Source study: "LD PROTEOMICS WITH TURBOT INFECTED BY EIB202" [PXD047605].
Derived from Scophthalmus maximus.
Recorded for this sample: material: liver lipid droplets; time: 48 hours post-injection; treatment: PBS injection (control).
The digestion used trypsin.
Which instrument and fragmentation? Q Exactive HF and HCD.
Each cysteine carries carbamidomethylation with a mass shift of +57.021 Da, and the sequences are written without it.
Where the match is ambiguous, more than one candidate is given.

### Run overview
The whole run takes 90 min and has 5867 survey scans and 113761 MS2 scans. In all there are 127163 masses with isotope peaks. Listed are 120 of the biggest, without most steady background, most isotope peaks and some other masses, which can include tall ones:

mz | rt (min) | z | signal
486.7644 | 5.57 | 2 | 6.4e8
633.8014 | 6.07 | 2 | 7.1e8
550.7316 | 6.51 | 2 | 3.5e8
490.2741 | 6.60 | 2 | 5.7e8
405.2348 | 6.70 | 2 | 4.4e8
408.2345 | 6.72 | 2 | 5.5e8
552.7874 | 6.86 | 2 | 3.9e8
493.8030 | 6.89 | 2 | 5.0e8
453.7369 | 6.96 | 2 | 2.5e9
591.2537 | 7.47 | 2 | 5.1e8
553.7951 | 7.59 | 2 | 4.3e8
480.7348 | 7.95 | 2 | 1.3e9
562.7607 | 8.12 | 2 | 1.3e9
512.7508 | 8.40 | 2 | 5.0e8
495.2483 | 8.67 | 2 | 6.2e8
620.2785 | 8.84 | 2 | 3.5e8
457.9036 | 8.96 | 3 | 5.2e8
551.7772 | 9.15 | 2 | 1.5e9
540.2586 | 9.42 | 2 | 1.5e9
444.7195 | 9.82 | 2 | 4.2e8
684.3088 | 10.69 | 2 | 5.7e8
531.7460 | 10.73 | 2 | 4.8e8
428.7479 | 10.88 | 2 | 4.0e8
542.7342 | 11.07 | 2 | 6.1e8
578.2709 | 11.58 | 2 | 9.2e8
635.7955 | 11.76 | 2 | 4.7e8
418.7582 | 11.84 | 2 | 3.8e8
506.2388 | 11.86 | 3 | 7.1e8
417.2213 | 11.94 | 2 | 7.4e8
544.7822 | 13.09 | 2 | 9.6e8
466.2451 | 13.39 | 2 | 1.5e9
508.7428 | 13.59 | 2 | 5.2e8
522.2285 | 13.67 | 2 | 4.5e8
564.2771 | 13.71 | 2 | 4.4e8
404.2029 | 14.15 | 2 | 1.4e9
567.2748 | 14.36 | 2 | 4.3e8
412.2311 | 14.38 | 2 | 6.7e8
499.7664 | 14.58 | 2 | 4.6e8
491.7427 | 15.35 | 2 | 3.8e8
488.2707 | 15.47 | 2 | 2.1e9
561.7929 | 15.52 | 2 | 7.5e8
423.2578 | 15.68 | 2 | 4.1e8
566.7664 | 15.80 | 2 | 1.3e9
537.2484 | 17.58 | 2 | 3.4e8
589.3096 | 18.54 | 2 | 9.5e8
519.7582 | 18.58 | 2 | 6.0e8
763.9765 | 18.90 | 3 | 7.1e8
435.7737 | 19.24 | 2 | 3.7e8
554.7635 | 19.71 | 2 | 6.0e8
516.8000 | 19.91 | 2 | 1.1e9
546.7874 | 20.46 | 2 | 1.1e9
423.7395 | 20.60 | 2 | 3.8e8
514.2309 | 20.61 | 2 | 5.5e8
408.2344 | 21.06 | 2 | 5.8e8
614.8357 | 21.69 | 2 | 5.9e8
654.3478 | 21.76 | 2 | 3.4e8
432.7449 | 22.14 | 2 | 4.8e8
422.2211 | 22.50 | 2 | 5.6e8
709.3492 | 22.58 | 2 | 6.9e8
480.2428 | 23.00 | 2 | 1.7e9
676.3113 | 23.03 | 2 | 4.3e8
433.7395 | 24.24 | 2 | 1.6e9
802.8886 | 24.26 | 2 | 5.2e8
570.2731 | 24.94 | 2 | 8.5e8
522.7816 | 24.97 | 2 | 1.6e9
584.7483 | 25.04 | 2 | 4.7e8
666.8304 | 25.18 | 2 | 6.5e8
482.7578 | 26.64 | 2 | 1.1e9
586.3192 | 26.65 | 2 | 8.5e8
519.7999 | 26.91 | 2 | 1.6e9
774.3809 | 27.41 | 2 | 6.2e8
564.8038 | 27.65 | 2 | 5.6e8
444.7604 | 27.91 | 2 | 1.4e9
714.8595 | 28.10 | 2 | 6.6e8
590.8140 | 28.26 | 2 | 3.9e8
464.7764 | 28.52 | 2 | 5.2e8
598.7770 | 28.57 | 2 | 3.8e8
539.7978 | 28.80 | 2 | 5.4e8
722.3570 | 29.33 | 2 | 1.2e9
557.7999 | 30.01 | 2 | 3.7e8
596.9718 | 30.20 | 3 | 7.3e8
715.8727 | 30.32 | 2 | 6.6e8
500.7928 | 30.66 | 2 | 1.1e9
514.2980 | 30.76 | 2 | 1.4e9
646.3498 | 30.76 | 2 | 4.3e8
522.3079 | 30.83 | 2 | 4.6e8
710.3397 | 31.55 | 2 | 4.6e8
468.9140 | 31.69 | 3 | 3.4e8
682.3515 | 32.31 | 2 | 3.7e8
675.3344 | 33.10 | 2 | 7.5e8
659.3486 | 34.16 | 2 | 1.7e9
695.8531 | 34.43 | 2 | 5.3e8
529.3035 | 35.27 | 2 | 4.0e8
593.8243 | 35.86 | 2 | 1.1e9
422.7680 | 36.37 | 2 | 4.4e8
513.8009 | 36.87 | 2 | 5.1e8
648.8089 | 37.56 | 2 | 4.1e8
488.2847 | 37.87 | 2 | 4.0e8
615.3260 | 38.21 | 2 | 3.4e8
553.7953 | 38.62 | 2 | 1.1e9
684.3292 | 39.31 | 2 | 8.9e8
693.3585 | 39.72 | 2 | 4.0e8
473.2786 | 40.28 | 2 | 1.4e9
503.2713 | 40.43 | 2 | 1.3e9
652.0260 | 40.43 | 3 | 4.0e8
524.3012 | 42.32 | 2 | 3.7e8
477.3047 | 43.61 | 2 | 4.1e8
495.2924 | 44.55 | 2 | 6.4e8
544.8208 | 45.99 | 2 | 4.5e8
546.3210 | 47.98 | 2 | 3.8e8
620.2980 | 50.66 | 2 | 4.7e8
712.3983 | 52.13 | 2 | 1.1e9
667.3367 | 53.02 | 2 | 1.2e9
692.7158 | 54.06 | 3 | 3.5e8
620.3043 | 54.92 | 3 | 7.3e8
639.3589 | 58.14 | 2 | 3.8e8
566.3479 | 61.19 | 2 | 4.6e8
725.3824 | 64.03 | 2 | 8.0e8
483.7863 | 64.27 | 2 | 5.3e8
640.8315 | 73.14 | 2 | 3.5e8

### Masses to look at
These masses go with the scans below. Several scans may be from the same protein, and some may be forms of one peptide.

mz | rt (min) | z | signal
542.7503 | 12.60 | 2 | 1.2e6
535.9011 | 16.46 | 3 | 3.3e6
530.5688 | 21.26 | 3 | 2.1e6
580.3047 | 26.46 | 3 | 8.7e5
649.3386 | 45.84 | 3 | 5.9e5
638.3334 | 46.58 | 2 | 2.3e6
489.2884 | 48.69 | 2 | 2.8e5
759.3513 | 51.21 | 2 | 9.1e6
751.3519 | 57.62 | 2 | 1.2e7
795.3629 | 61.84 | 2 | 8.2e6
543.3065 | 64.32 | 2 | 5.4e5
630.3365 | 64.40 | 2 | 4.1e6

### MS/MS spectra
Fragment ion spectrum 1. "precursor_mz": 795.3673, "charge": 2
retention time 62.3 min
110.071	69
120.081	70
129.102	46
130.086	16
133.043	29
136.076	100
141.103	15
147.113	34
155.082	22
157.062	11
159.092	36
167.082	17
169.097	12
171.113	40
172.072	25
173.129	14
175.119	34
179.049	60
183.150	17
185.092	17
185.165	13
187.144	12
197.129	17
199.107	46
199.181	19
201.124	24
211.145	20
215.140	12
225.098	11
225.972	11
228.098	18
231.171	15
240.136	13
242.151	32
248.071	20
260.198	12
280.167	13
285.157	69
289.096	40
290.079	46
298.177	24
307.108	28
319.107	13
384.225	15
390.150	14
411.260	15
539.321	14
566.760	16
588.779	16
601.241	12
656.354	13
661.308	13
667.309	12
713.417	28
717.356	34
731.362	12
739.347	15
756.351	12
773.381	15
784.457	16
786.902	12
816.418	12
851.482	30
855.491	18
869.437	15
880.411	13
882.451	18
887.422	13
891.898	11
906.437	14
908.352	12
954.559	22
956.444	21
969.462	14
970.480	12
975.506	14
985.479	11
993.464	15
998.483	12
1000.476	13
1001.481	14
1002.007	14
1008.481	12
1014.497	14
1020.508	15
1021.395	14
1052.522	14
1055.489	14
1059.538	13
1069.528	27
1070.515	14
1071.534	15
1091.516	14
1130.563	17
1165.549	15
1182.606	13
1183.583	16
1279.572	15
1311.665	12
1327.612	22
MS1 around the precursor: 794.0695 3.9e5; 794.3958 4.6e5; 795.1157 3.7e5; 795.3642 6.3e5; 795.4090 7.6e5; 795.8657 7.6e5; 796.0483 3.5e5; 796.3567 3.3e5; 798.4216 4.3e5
Annotation: nothing assigned
Peptide call: no peptide assigned

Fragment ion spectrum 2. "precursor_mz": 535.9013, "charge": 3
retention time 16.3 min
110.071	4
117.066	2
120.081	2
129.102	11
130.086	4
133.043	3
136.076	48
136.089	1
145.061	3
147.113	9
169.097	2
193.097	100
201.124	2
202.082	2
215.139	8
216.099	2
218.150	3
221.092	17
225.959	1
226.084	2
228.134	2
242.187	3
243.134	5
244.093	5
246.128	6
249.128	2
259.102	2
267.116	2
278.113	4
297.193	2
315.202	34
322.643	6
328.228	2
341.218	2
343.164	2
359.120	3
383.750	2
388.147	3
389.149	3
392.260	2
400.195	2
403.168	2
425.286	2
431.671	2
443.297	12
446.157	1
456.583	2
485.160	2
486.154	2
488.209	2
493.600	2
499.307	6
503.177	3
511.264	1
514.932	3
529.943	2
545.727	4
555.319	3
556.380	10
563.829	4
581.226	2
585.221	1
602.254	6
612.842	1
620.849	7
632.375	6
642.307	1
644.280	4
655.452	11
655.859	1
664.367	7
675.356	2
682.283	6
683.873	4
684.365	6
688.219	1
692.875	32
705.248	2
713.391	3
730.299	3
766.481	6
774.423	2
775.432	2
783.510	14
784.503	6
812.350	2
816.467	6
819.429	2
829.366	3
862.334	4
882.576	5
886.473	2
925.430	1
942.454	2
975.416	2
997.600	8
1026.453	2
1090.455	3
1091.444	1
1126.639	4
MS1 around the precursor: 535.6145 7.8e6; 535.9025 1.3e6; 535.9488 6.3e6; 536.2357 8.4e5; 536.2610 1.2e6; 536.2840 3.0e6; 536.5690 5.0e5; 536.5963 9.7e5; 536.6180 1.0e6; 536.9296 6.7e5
Annotation: 147.113: y1 +K | 581.226: y5 | 862.334: y8 +SGH | 431.671: y8^2+ | 975.416: y9 +I | 488.209: y9^2+ | 1090.455: y10 +D | 545.727: y10^2+ | 682.283: y12^2+ +CI | 243.134: b2 +LE | 403.168: b3 +C | 730.299: b13^2+ | 129.102: y1-H2O | 130.086: y1-NH3 | 1026.453: y10-CH4SO | 215.139: a2 | 110.071: imm H | 133.043: imm C(cam)
Peptide call: LECIDISGHGDM(+15.99)DK
Estimated probability: 0.90
Runners-up: none close

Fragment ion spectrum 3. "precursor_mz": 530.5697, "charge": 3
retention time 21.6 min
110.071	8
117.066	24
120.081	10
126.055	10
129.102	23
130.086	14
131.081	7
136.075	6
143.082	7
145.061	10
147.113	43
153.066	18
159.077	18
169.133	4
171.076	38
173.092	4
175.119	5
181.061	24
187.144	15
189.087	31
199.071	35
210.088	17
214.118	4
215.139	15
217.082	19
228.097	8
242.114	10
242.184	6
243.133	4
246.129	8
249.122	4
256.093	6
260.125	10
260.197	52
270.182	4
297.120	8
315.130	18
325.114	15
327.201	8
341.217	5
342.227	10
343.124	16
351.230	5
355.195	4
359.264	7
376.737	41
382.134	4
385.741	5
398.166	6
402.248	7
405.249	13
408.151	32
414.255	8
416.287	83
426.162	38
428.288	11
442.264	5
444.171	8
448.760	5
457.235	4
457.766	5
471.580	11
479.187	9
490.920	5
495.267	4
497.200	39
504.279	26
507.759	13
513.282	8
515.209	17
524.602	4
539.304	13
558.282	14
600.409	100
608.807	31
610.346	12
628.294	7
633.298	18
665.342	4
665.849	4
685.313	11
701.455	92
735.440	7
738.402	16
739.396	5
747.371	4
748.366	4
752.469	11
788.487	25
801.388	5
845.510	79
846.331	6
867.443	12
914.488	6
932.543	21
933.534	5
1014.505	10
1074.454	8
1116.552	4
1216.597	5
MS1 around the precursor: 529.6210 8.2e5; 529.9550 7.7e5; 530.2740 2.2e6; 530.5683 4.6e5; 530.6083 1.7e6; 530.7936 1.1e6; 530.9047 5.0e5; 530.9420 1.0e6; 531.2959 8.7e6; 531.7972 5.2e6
Relative to scan 2, this peptide measures about 15.99 Da lighter. Recurring here: scan 2's b2 and y1. Moved by the same mass: scan 2's y8 to 846.331, y10 to 1074.454.
Annotation: 147.113: y1 +K | 846.331: y8 | 1074.454: y10 +DI | 243.133: b2 +LE | 129.102: y1-H2O | 130.086: y1-NH3 | 215.139: a2 | 110.071: imm H
Peptide call: LECIDISGHGDMDK
Estimated probability: 0.90
Runners-up: none close
Probable second peptide in the scan: TGTITTFEQAHNLR (3+), giving 159.077: b2 | 175.119: y1 | 260.125: b3 | 402.248: y3 | 539.304: y4 | 610.346: y5 | 738.402: y6 | 867.443: y7 | 1014.505: y8

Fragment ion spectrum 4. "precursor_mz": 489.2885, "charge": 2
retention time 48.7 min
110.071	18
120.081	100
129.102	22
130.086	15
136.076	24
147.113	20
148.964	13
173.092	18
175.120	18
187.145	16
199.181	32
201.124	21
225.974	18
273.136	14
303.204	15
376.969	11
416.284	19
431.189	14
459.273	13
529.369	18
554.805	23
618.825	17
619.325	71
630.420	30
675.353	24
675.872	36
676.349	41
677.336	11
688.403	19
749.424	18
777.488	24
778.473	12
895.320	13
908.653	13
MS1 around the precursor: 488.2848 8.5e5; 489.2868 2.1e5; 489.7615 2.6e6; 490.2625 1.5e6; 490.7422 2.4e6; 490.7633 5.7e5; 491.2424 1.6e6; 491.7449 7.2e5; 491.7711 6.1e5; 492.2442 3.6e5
Annotation: 147.113: y1 +K | 303.204: y3 +GV | 416.284: y4 +L | 529.369: y5 +L | 630.420: y6 +T | 777.488: y7 +F | 129.102: y1-H2O | 130.086: y1-NH3 | 431.189: b4-H2O | 173.092: a2 | 120.081: imm F
Peptide call: EAFTLLGVK
Estimated probability: 0.98
Runners-up: none close

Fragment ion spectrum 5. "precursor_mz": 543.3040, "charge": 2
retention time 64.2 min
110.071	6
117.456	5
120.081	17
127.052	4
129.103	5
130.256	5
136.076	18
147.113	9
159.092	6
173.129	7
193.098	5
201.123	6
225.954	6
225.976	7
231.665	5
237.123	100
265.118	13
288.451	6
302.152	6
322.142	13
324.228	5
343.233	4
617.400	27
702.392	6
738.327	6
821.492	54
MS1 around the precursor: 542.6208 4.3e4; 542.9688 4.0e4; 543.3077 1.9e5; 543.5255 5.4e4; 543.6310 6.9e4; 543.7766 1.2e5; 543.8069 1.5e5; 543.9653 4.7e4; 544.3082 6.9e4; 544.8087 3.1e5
Annotation: nothing assigned
Peptide call: no peptide assigned

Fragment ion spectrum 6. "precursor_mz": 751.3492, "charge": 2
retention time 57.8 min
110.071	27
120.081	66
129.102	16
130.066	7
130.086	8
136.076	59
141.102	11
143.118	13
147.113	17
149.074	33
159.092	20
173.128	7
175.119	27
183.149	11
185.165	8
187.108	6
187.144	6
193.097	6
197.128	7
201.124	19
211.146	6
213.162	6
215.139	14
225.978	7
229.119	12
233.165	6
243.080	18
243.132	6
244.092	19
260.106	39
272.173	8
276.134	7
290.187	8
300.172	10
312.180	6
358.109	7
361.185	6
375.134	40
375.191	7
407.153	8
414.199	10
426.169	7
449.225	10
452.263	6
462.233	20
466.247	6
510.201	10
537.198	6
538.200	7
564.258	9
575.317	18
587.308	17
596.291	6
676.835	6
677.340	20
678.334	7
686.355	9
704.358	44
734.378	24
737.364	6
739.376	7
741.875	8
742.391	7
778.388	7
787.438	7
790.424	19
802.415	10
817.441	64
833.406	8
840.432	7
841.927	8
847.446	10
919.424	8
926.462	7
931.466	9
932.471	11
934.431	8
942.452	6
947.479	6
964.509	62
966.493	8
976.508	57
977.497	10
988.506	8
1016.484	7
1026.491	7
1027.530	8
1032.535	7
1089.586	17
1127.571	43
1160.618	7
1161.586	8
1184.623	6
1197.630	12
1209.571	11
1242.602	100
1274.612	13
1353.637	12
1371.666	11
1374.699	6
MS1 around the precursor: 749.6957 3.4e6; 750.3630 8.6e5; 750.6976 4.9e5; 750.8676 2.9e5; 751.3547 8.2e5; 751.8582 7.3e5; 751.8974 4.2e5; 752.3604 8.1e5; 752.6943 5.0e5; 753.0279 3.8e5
Annotation: 175.119: y1 +R | 361.185: y3 +GE | 462.233: y4 +T | 575.317: y5 +L | 704.358: y6 +E | 817.441: y7 +L | 964.509: y8 +F | 1127.571: y9 +Y | 1242.602: y10 +D | 260.106: b2 +MQ | 375.134: b3 +D | 538.200: b4 +Y | 686.355: y6-H2O | 947.479: y8-NH3 | 1353.637: y11-NH3 | 676.835: y11-H2O^2+ | 243.080: b2-NH3 | 358.109: b3-NH3 | 510.201: a4 | 187.144: LT-CO internal | 197.128: LT-H2O internal | 215.139: LT internal | 243.132: LE internal | 244.092: QD internal | 407.153: QDY internal | 426.169: DYF internal | 120.081: imm F | 136.076: imm Y
Peptide call: MQDYFLELTGER
Estimated probability: 0.90
Runners-up: none close

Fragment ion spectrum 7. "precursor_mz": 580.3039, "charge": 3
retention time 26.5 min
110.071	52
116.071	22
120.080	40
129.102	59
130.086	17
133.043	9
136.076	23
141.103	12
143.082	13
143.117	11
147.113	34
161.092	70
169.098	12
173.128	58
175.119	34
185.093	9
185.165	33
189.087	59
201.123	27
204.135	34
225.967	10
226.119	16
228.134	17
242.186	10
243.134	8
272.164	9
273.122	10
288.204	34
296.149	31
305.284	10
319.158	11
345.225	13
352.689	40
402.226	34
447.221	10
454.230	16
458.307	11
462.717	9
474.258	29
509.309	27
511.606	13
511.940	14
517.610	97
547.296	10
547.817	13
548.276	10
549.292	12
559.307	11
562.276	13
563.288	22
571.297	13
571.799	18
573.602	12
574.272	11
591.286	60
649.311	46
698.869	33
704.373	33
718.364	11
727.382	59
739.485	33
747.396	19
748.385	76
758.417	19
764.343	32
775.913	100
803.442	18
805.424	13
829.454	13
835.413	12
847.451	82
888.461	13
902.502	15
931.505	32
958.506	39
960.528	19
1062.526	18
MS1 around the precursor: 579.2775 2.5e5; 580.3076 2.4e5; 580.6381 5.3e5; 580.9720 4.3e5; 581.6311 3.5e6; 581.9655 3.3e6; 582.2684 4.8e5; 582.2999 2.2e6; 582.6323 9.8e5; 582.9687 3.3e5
Annotation: 147.113: y1 +K | 204.135: y2 +G | 319.158: y3 +D | 447.221: y4 +Q | 548.276: y5 +T | 649.311: y6 +T | 748.385: y7 +V | 847.451: y8 +V | 960.528: y9 +I | 549.292: y10^2+ +H | 698.869: y13^2+ +ALD | 727.382: y14^2+ +G | 775.913: y15^2+ +P | 517.610: y15^3+ | 189.087: b2 +TS | 129.102: y1-H2O | 130.086: y1-NH3 | 829.454: y8-H2O | 161.092: a2 | 226.119: PGA internal | 454.230: PGALD internal | 591.286: PGALDH internal | 110.071: imm H
Peptide call: TSPGALDHIVVTTQDGK
Estimated probability: 0.99
Runners-up: none close

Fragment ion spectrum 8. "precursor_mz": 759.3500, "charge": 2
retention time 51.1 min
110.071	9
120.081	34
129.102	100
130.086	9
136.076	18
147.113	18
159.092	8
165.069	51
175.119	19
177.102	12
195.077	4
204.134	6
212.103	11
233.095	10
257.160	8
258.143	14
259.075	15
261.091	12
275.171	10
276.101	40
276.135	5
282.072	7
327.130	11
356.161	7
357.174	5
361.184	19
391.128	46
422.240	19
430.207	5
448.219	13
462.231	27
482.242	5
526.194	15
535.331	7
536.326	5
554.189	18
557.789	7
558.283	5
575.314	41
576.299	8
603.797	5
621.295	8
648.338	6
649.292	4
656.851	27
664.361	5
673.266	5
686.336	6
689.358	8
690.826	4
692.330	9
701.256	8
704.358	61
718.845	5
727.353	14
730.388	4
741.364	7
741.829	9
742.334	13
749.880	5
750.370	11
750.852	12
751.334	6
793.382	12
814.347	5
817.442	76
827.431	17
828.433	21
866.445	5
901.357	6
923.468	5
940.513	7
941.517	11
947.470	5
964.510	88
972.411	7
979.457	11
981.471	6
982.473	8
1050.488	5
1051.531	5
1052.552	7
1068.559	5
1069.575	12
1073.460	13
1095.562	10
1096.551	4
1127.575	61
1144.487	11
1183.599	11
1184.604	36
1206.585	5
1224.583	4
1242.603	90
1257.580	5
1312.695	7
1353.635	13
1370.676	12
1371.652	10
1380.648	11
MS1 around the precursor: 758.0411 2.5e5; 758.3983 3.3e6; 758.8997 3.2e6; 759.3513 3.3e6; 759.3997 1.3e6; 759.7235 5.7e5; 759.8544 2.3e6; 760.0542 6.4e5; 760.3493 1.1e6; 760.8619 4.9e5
Against scan 6, this peptide measures about 16.00 Da heavier. The peaks in common include that scan's y3, y4, y5, y6, y7, y8, y9 and y10. Moved by the same mass: that scan's b2 to 276.101, b3 to 391.128, b4 to 554.189.
Annotation: 175.119: y1 +R | 361.184: y3 +GE | 462.231: y4 +T | 575.314: y5 +L | 704.358: y6 +E | 817.442: y7 +L | 964.510: y8 +F | 1127.575: y9 +Y | 1242.603: y10 +D | 276.101: b2 +M(+15.99)Q | 391.128: b3 +D | 554.189: b4 +Y | 701.256: b5 +F | 814.347: b6 +L | 558.283: y5-NH3 | 1224.583: y10-H2O | 1353.635: y11-NH3 | 212.103: b2-CH4SO | 259.075: b2-NH3 | 327.130: b3-CH4SO | 526.194: a4 | 673.266: a5 | 727.353: precursor-CH4SO^2+ | 120.081: imm F | 136.076: imm Y
Peptide call: M(+15.99)QDYFLELTGER
Estimated probability: 0.99
Runners-up: none close
Probable second peptide in the scan: GFKDQIYEIFQK (2+), giving 147.113: y1 | 275.171: y2 | 422.240: y3 | 448.219: b4 | 689.358: b6 | 827.431: y6 | 940.513: y7 | 981.471: b8 | 1183.599: y9

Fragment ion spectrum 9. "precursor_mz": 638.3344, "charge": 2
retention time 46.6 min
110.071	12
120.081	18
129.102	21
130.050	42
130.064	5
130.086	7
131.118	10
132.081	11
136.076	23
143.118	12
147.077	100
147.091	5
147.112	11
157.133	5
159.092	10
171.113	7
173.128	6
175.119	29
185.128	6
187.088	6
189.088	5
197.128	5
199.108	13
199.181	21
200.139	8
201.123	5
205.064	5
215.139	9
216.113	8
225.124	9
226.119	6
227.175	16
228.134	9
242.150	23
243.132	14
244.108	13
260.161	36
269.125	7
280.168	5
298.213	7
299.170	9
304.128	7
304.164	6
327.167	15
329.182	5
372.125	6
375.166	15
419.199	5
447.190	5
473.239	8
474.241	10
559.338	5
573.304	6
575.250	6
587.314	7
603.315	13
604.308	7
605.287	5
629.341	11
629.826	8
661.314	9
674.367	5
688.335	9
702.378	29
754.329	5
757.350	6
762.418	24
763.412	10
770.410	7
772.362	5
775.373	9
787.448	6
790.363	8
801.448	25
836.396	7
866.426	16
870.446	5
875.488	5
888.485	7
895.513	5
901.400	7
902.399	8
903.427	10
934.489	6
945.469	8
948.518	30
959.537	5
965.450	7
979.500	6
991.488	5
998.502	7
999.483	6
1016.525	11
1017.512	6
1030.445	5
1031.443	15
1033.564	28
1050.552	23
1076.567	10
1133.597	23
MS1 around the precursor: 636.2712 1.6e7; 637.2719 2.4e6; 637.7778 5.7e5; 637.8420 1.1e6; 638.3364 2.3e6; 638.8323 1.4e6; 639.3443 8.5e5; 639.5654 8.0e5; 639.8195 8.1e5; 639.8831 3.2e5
Annotation: 147.077: y1 +Q | 260.161: y2 +L | 243.132: b2 +LE | 447.190: b4 +GM(+15.99) | 688.335: b6 +LQ | 775.373: b7 +S | 945.469: b9 +IG | 1016.525: b10 +A | 130.050: y1-NH3 | 242.150: y2-H2O | 225.124: b2-H2O | 757.350: b7-H2O | 870.446: b8-H2O | 998.502: b10-H2O | 999.483: b10-NH3 | 215.139: a2 | 419.199: a4 | 629.341: precursor-H2O^2+ | 629.826: precursor-NH3^2+ | 329.182: LQS internal
Peptide call: LEGM(+15.99)LQSIGALQ
Estimated probability: 0.99
Runners-up: none close

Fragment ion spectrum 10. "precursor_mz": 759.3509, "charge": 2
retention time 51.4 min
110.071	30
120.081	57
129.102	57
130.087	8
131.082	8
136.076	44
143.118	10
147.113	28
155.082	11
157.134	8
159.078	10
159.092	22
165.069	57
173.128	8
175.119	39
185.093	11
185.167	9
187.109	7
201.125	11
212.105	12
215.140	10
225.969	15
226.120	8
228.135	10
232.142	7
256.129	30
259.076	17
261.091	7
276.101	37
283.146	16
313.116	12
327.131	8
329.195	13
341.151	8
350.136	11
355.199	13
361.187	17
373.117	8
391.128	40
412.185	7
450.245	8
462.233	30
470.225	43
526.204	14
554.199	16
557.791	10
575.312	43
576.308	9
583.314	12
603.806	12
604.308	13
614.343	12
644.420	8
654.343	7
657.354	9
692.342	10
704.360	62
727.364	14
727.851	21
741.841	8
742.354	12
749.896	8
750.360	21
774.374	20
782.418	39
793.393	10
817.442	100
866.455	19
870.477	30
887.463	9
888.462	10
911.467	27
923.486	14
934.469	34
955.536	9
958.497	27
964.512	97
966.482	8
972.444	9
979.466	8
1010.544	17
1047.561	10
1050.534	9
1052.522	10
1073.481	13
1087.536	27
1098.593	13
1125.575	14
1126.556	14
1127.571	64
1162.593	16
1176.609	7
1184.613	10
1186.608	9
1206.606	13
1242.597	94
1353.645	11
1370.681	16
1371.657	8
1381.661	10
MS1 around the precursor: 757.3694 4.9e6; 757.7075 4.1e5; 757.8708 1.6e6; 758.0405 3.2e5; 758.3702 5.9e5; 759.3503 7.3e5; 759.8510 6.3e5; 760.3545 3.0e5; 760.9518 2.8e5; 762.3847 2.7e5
Same precursor as scan 8 and at about the same time. Shared peaks include that scan's y3, y4, y5, y6, y7, y8, y9 and y10.
Annotation: 175.119: y1 +R | 361.187: y3 +GE | 462.233: y4 +T | 575.312: y5 +L | 704.360: y6 +E | 817.442: y7 +L | 964.512: y8 +F | 1127.571: y9 +Y | 1242.597: y10 +D | 1370.681: y11 +Q | 276.101: b2 +M(+15.99)Q | 391.128: b3 +D | 554.199: b4 +Y | 1353.645: y11-NH3 | 212.105: b2-CH4SO | 259.076: b2-NH3 | 327.131: b3-CH4SO | 373.117: b3-H2O | 750.360: precursor-H2O^2+ | 131.082: TG-CO internal | 159.078: TG internal | 215.140: LT internal | 120.081: imm F | 136.076: imm Y
Peptide call: M(+15.99)QDYFLELTGER
Estimated probability: 0.99
Runners-up: none close

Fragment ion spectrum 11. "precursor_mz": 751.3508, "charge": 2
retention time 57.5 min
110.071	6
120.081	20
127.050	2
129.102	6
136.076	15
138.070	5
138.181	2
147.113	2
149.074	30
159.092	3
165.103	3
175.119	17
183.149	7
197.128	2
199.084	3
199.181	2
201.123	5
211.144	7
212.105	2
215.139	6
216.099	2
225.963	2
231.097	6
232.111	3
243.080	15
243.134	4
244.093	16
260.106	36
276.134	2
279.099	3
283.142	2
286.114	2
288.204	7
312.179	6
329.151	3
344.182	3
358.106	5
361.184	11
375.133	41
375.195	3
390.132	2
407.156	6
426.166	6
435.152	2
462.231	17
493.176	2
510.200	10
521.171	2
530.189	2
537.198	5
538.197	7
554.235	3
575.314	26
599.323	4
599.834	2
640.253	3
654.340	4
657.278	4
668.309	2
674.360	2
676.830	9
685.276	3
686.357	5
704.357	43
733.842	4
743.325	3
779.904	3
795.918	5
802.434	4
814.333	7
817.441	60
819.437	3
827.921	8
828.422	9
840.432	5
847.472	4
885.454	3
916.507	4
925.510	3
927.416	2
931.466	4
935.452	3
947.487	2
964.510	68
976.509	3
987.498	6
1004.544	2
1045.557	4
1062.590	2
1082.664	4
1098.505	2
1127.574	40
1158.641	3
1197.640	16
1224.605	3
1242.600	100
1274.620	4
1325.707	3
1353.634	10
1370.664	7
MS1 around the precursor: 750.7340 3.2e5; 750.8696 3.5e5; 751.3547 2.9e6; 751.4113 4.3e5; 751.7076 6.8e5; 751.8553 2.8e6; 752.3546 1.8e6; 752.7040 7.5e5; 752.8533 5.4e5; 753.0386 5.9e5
The same precursor as scan 6 and at about the same time. Shared peaks include scan 6's y3, y4, y5, y6, y7, y8, y9 and y10.
Annotation: 175.119: y1 +R | 361.184: y3 +GE | 462.231: y4 +T | 575.314: y5 +L | 704.357: y6 +E | 817.441: y7 +L | 964.510: y8 +F | 1127.574: y9 +Y | 1242.600: y10 +D | 1370.664: y11 +Q | 260.106: b2 +MQ | 375.133: b3 +D | 538.197: b4 +Y | 947.487: y8-NH3 | 1353.634: y11-NH3 | 676.830: y11-H2O^2+ | 243.080: b2-NH3 | 358.106: b3-NH3 | 521.171: b4-NH3 | 232.111: a2 | 510.200: a4 | 197.128: LT-H2O internal | 215.139: LT internal | 216.099: QD-CO internal | 243.134: LE internal | 244.093: QD internal | 279.099: DY internal | 344.182: ELT internal | 407.156: QDY internal | 426.166: DYF internal | 120.081: imm F | 136.076: imm Y
Peptide call: MQDYFLELTGER
Estimated probability: 0.99
Runners-up: none close

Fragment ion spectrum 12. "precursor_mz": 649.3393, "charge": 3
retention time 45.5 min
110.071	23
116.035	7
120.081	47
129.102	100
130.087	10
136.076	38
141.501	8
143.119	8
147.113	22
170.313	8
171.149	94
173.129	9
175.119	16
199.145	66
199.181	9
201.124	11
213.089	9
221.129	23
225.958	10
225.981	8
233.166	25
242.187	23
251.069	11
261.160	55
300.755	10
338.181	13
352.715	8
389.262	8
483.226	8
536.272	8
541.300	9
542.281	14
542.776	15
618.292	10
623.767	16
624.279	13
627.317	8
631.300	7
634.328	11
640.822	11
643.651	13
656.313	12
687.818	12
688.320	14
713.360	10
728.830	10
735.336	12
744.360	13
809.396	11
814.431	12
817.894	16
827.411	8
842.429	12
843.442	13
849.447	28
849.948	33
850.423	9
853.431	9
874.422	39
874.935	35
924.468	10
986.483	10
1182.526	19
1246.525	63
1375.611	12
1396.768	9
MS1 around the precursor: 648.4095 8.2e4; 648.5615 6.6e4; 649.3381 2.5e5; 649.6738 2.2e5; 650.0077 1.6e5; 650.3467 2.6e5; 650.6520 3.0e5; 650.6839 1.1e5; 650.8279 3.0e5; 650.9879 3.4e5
Annotation: 147.113: y1 +K | 1246.525: y10 | 623.767: y10^2+ | 687.818: y11^2+ +K | 744.360: y12^2+ +I | 817.894: y13^2+ +F | 874.422: y14^2+ +L | 199.145: b2 +VV | 129.102: y1-H2O | 130.087: y1-NH3 | 201.124: y2-NH3 | 1182.526: y10-CH4SO | 842.429: y14-CH4SO^2+ | 171.149: a2 | 643.651: precursor-NH3^3+ | 120.081: imm F | 136.076: imm Y | 688.320: y11^2+ isotope
Peptide call: VVLFIKPTCSYCIM(+15.99)AK
Estimated probability: 0.85
Runners-up: none close

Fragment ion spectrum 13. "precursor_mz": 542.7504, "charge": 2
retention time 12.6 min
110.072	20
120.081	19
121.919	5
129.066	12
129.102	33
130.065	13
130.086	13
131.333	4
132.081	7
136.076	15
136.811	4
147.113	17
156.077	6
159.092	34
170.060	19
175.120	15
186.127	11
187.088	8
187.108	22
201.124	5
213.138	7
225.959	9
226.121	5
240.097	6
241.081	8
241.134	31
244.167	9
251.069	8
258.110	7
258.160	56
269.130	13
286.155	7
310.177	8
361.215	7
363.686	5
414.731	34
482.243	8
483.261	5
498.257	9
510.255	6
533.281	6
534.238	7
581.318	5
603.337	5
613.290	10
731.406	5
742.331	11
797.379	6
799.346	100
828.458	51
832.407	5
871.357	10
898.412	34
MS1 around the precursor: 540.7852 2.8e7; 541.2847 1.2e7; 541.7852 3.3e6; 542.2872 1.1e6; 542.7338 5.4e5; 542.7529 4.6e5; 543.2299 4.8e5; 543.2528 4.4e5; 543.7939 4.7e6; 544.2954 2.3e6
Annotation: nothing assigned
Peptide call: unassigned

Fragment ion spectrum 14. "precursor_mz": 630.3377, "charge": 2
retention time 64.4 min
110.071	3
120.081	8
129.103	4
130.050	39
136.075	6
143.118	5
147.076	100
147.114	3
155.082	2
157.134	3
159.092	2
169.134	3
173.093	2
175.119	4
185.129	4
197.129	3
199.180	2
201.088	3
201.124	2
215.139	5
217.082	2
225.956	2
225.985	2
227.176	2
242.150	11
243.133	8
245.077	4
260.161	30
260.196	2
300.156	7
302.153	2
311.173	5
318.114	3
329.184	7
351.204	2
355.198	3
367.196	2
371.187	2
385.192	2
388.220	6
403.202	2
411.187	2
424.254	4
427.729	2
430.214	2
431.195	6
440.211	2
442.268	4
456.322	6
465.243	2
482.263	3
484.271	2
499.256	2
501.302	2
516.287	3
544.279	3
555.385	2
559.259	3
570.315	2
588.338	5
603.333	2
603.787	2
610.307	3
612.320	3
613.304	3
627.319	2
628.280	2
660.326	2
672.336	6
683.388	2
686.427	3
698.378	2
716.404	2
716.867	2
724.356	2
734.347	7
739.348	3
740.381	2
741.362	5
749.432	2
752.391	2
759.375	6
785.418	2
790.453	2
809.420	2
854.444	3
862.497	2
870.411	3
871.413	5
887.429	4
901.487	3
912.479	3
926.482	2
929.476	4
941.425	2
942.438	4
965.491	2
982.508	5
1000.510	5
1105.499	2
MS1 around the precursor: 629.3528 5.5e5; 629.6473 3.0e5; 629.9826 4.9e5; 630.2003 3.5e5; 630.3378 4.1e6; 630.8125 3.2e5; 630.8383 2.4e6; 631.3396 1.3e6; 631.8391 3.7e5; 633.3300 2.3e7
Relative to scan 9, the neutral mass is about 15.99 Da lighter. Shared peaks include that scan's b2, y1 and y2. Moved by the same mass: scan 9's b4 to 431.195, b6 to 672.336, b7 to 759.375, b9 to 929.476, b10 to 1000.510.
Annotation: 147.076: y1 +Q | 260.161: y2 +L | 388.220: y4 +GA | 501.302: y5 +I | 588.338: y6 +S | 716.404: y7 +Q | 243.133: b2 +LE | 300.156: b3 +G | 431.195: b4 +M | 544.279: b5 +L | 672.336: b6 +Q | 759.375: b7 +S | 929.476: b9 +IG | 1000.510: b10 +A | 130.050: y1-NH3 | 242.150: y2-H2O | 371.187: y4-NH3 | 484.271: y5-NH3 | 698.378: y7-H2O | 741.362: b7-H2O | 854.444: b8-H2O | 982.508: b10-H2O | 215.139: a2 | 403.202: a4 | 516.287: a5 | 901.487: a9 | 157.134: AL-CO internal | 185.129: AL internal | 201.124: SI internal | 302.153: GML internal | 311.173: LQS-H2O internal | 318.114: EGM internal | 329.184: LQS internal | 430.214: GMLQ internal | 442.268: LQSI internal
Peptide call: LEGMLQSIGALQ
Estimated probability: 0.99
Runners-up: none close

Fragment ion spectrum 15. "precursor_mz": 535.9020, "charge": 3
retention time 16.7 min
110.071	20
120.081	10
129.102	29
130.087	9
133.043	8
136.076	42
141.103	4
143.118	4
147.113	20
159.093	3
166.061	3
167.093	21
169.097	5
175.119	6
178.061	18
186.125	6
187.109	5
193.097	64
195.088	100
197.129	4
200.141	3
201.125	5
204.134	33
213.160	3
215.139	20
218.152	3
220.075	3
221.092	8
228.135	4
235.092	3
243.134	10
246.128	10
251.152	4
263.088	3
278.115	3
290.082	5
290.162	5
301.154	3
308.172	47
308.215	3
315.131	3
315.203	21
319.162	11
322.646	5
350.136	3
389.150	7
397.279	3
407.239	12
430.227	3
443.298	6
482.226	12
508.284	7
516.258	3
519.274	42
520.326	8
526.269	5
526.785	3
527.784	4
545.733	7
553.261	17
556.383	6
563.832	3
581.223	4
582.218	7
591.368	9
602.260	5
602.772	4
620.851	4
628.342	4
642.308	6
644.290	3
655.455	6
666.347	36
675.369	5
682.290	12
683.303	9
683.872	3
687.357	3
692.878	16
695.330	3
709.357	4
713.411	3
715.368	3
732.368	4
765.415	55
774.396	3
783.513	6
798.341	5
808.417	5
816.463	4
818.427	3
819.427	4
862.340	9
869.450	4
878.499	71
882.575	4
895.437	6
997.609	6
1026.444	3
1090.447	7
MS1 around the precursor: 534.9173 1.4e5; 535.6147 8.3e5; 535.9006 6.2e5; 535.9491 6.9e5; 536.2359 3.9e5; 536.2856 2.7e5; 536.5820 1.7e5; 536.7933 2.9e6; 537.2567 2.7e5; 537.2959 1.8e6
The same precursor as scan 2 and at about the same time. Recurring here: scan 2's b2, y1, y5, y8, y10, y10^2+ and y12^2+.
Annotation: 147.113: y1 +K | 581.223: y5 | 862.340: y8 +SGH | 1090.447: y10 +DI | 545.733: y10^2+ | 602.260: y11^2+ +I | 682.290: y12^2+ +C | 243.134: b2 +LE | 516.258: b4 +CI | 129.102: y1-H2O | 130.087: y1-NH3 | 798.341: y8-CH4SO | 1026.444: y10-CH4SO | 215.139: a2 | 110.071: imm H | 133.043: imm C(cam)
Peptide call: LECIDISGHGDM(+15.99)DK
Estimated probability: 0.90
Runners-up: none close
Probable second peptide in the scan: GHLVLAYDGK (2+), giving 195.088: b2 | 204.134: y2 | 308.172: b3 | 319.162: y3 | 407.239: b4 | 482.226: y4 | 520.326: b5 | 553.261: y5 | 666.347: y6 | 765.415: y7 | 869.450: b8 | 878.499: y8

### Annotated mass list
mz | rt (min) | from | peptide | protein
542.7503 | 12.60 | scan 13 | unlabelled | -
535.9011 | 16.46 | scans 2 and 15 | LECIDISGHGDM(+15.99)DK | GLRX
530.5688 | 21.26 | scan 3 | LECIDISGHGDMDK | GLRX
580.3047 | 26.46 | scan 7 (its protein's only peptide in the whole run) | TSPGALDHIVVTTQDGK | MRRF (rests on one peptide)
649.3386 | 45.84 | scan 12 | VVLFIKPTCSYCIM(+15.99)AK | GLRX
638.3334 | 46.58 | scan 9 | LEGM(+15.99)LQSIGALQ | GLRX
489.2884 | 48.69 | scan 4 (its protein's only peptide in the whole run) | EAFTLLGVK | Putative unconventional myosin-Vb (A0A2U9CGC0) (rests on one peptide)
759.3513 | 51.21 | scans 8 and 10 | M(+15.99)QDYFLELTGER | GLRX
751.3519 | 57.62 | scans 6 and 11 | MQDYFLELTGER | GLRX
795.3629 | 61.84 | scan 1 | unlabelled | -
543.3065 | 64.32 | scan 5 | unlabelled | -
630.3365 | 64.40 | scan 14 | LEGMLQSIGALQ | GLRX

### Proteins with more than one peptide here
- Scans 2, 3, 6, 8, 9, 10, 11, 12, 14 and 15: 4 peptides of Glutaredoxin (thioltransferase) (GLRX, A0A2U9BGY2). These scans cover residues 15-30, 43-68 and 95-106 of its 106 residues.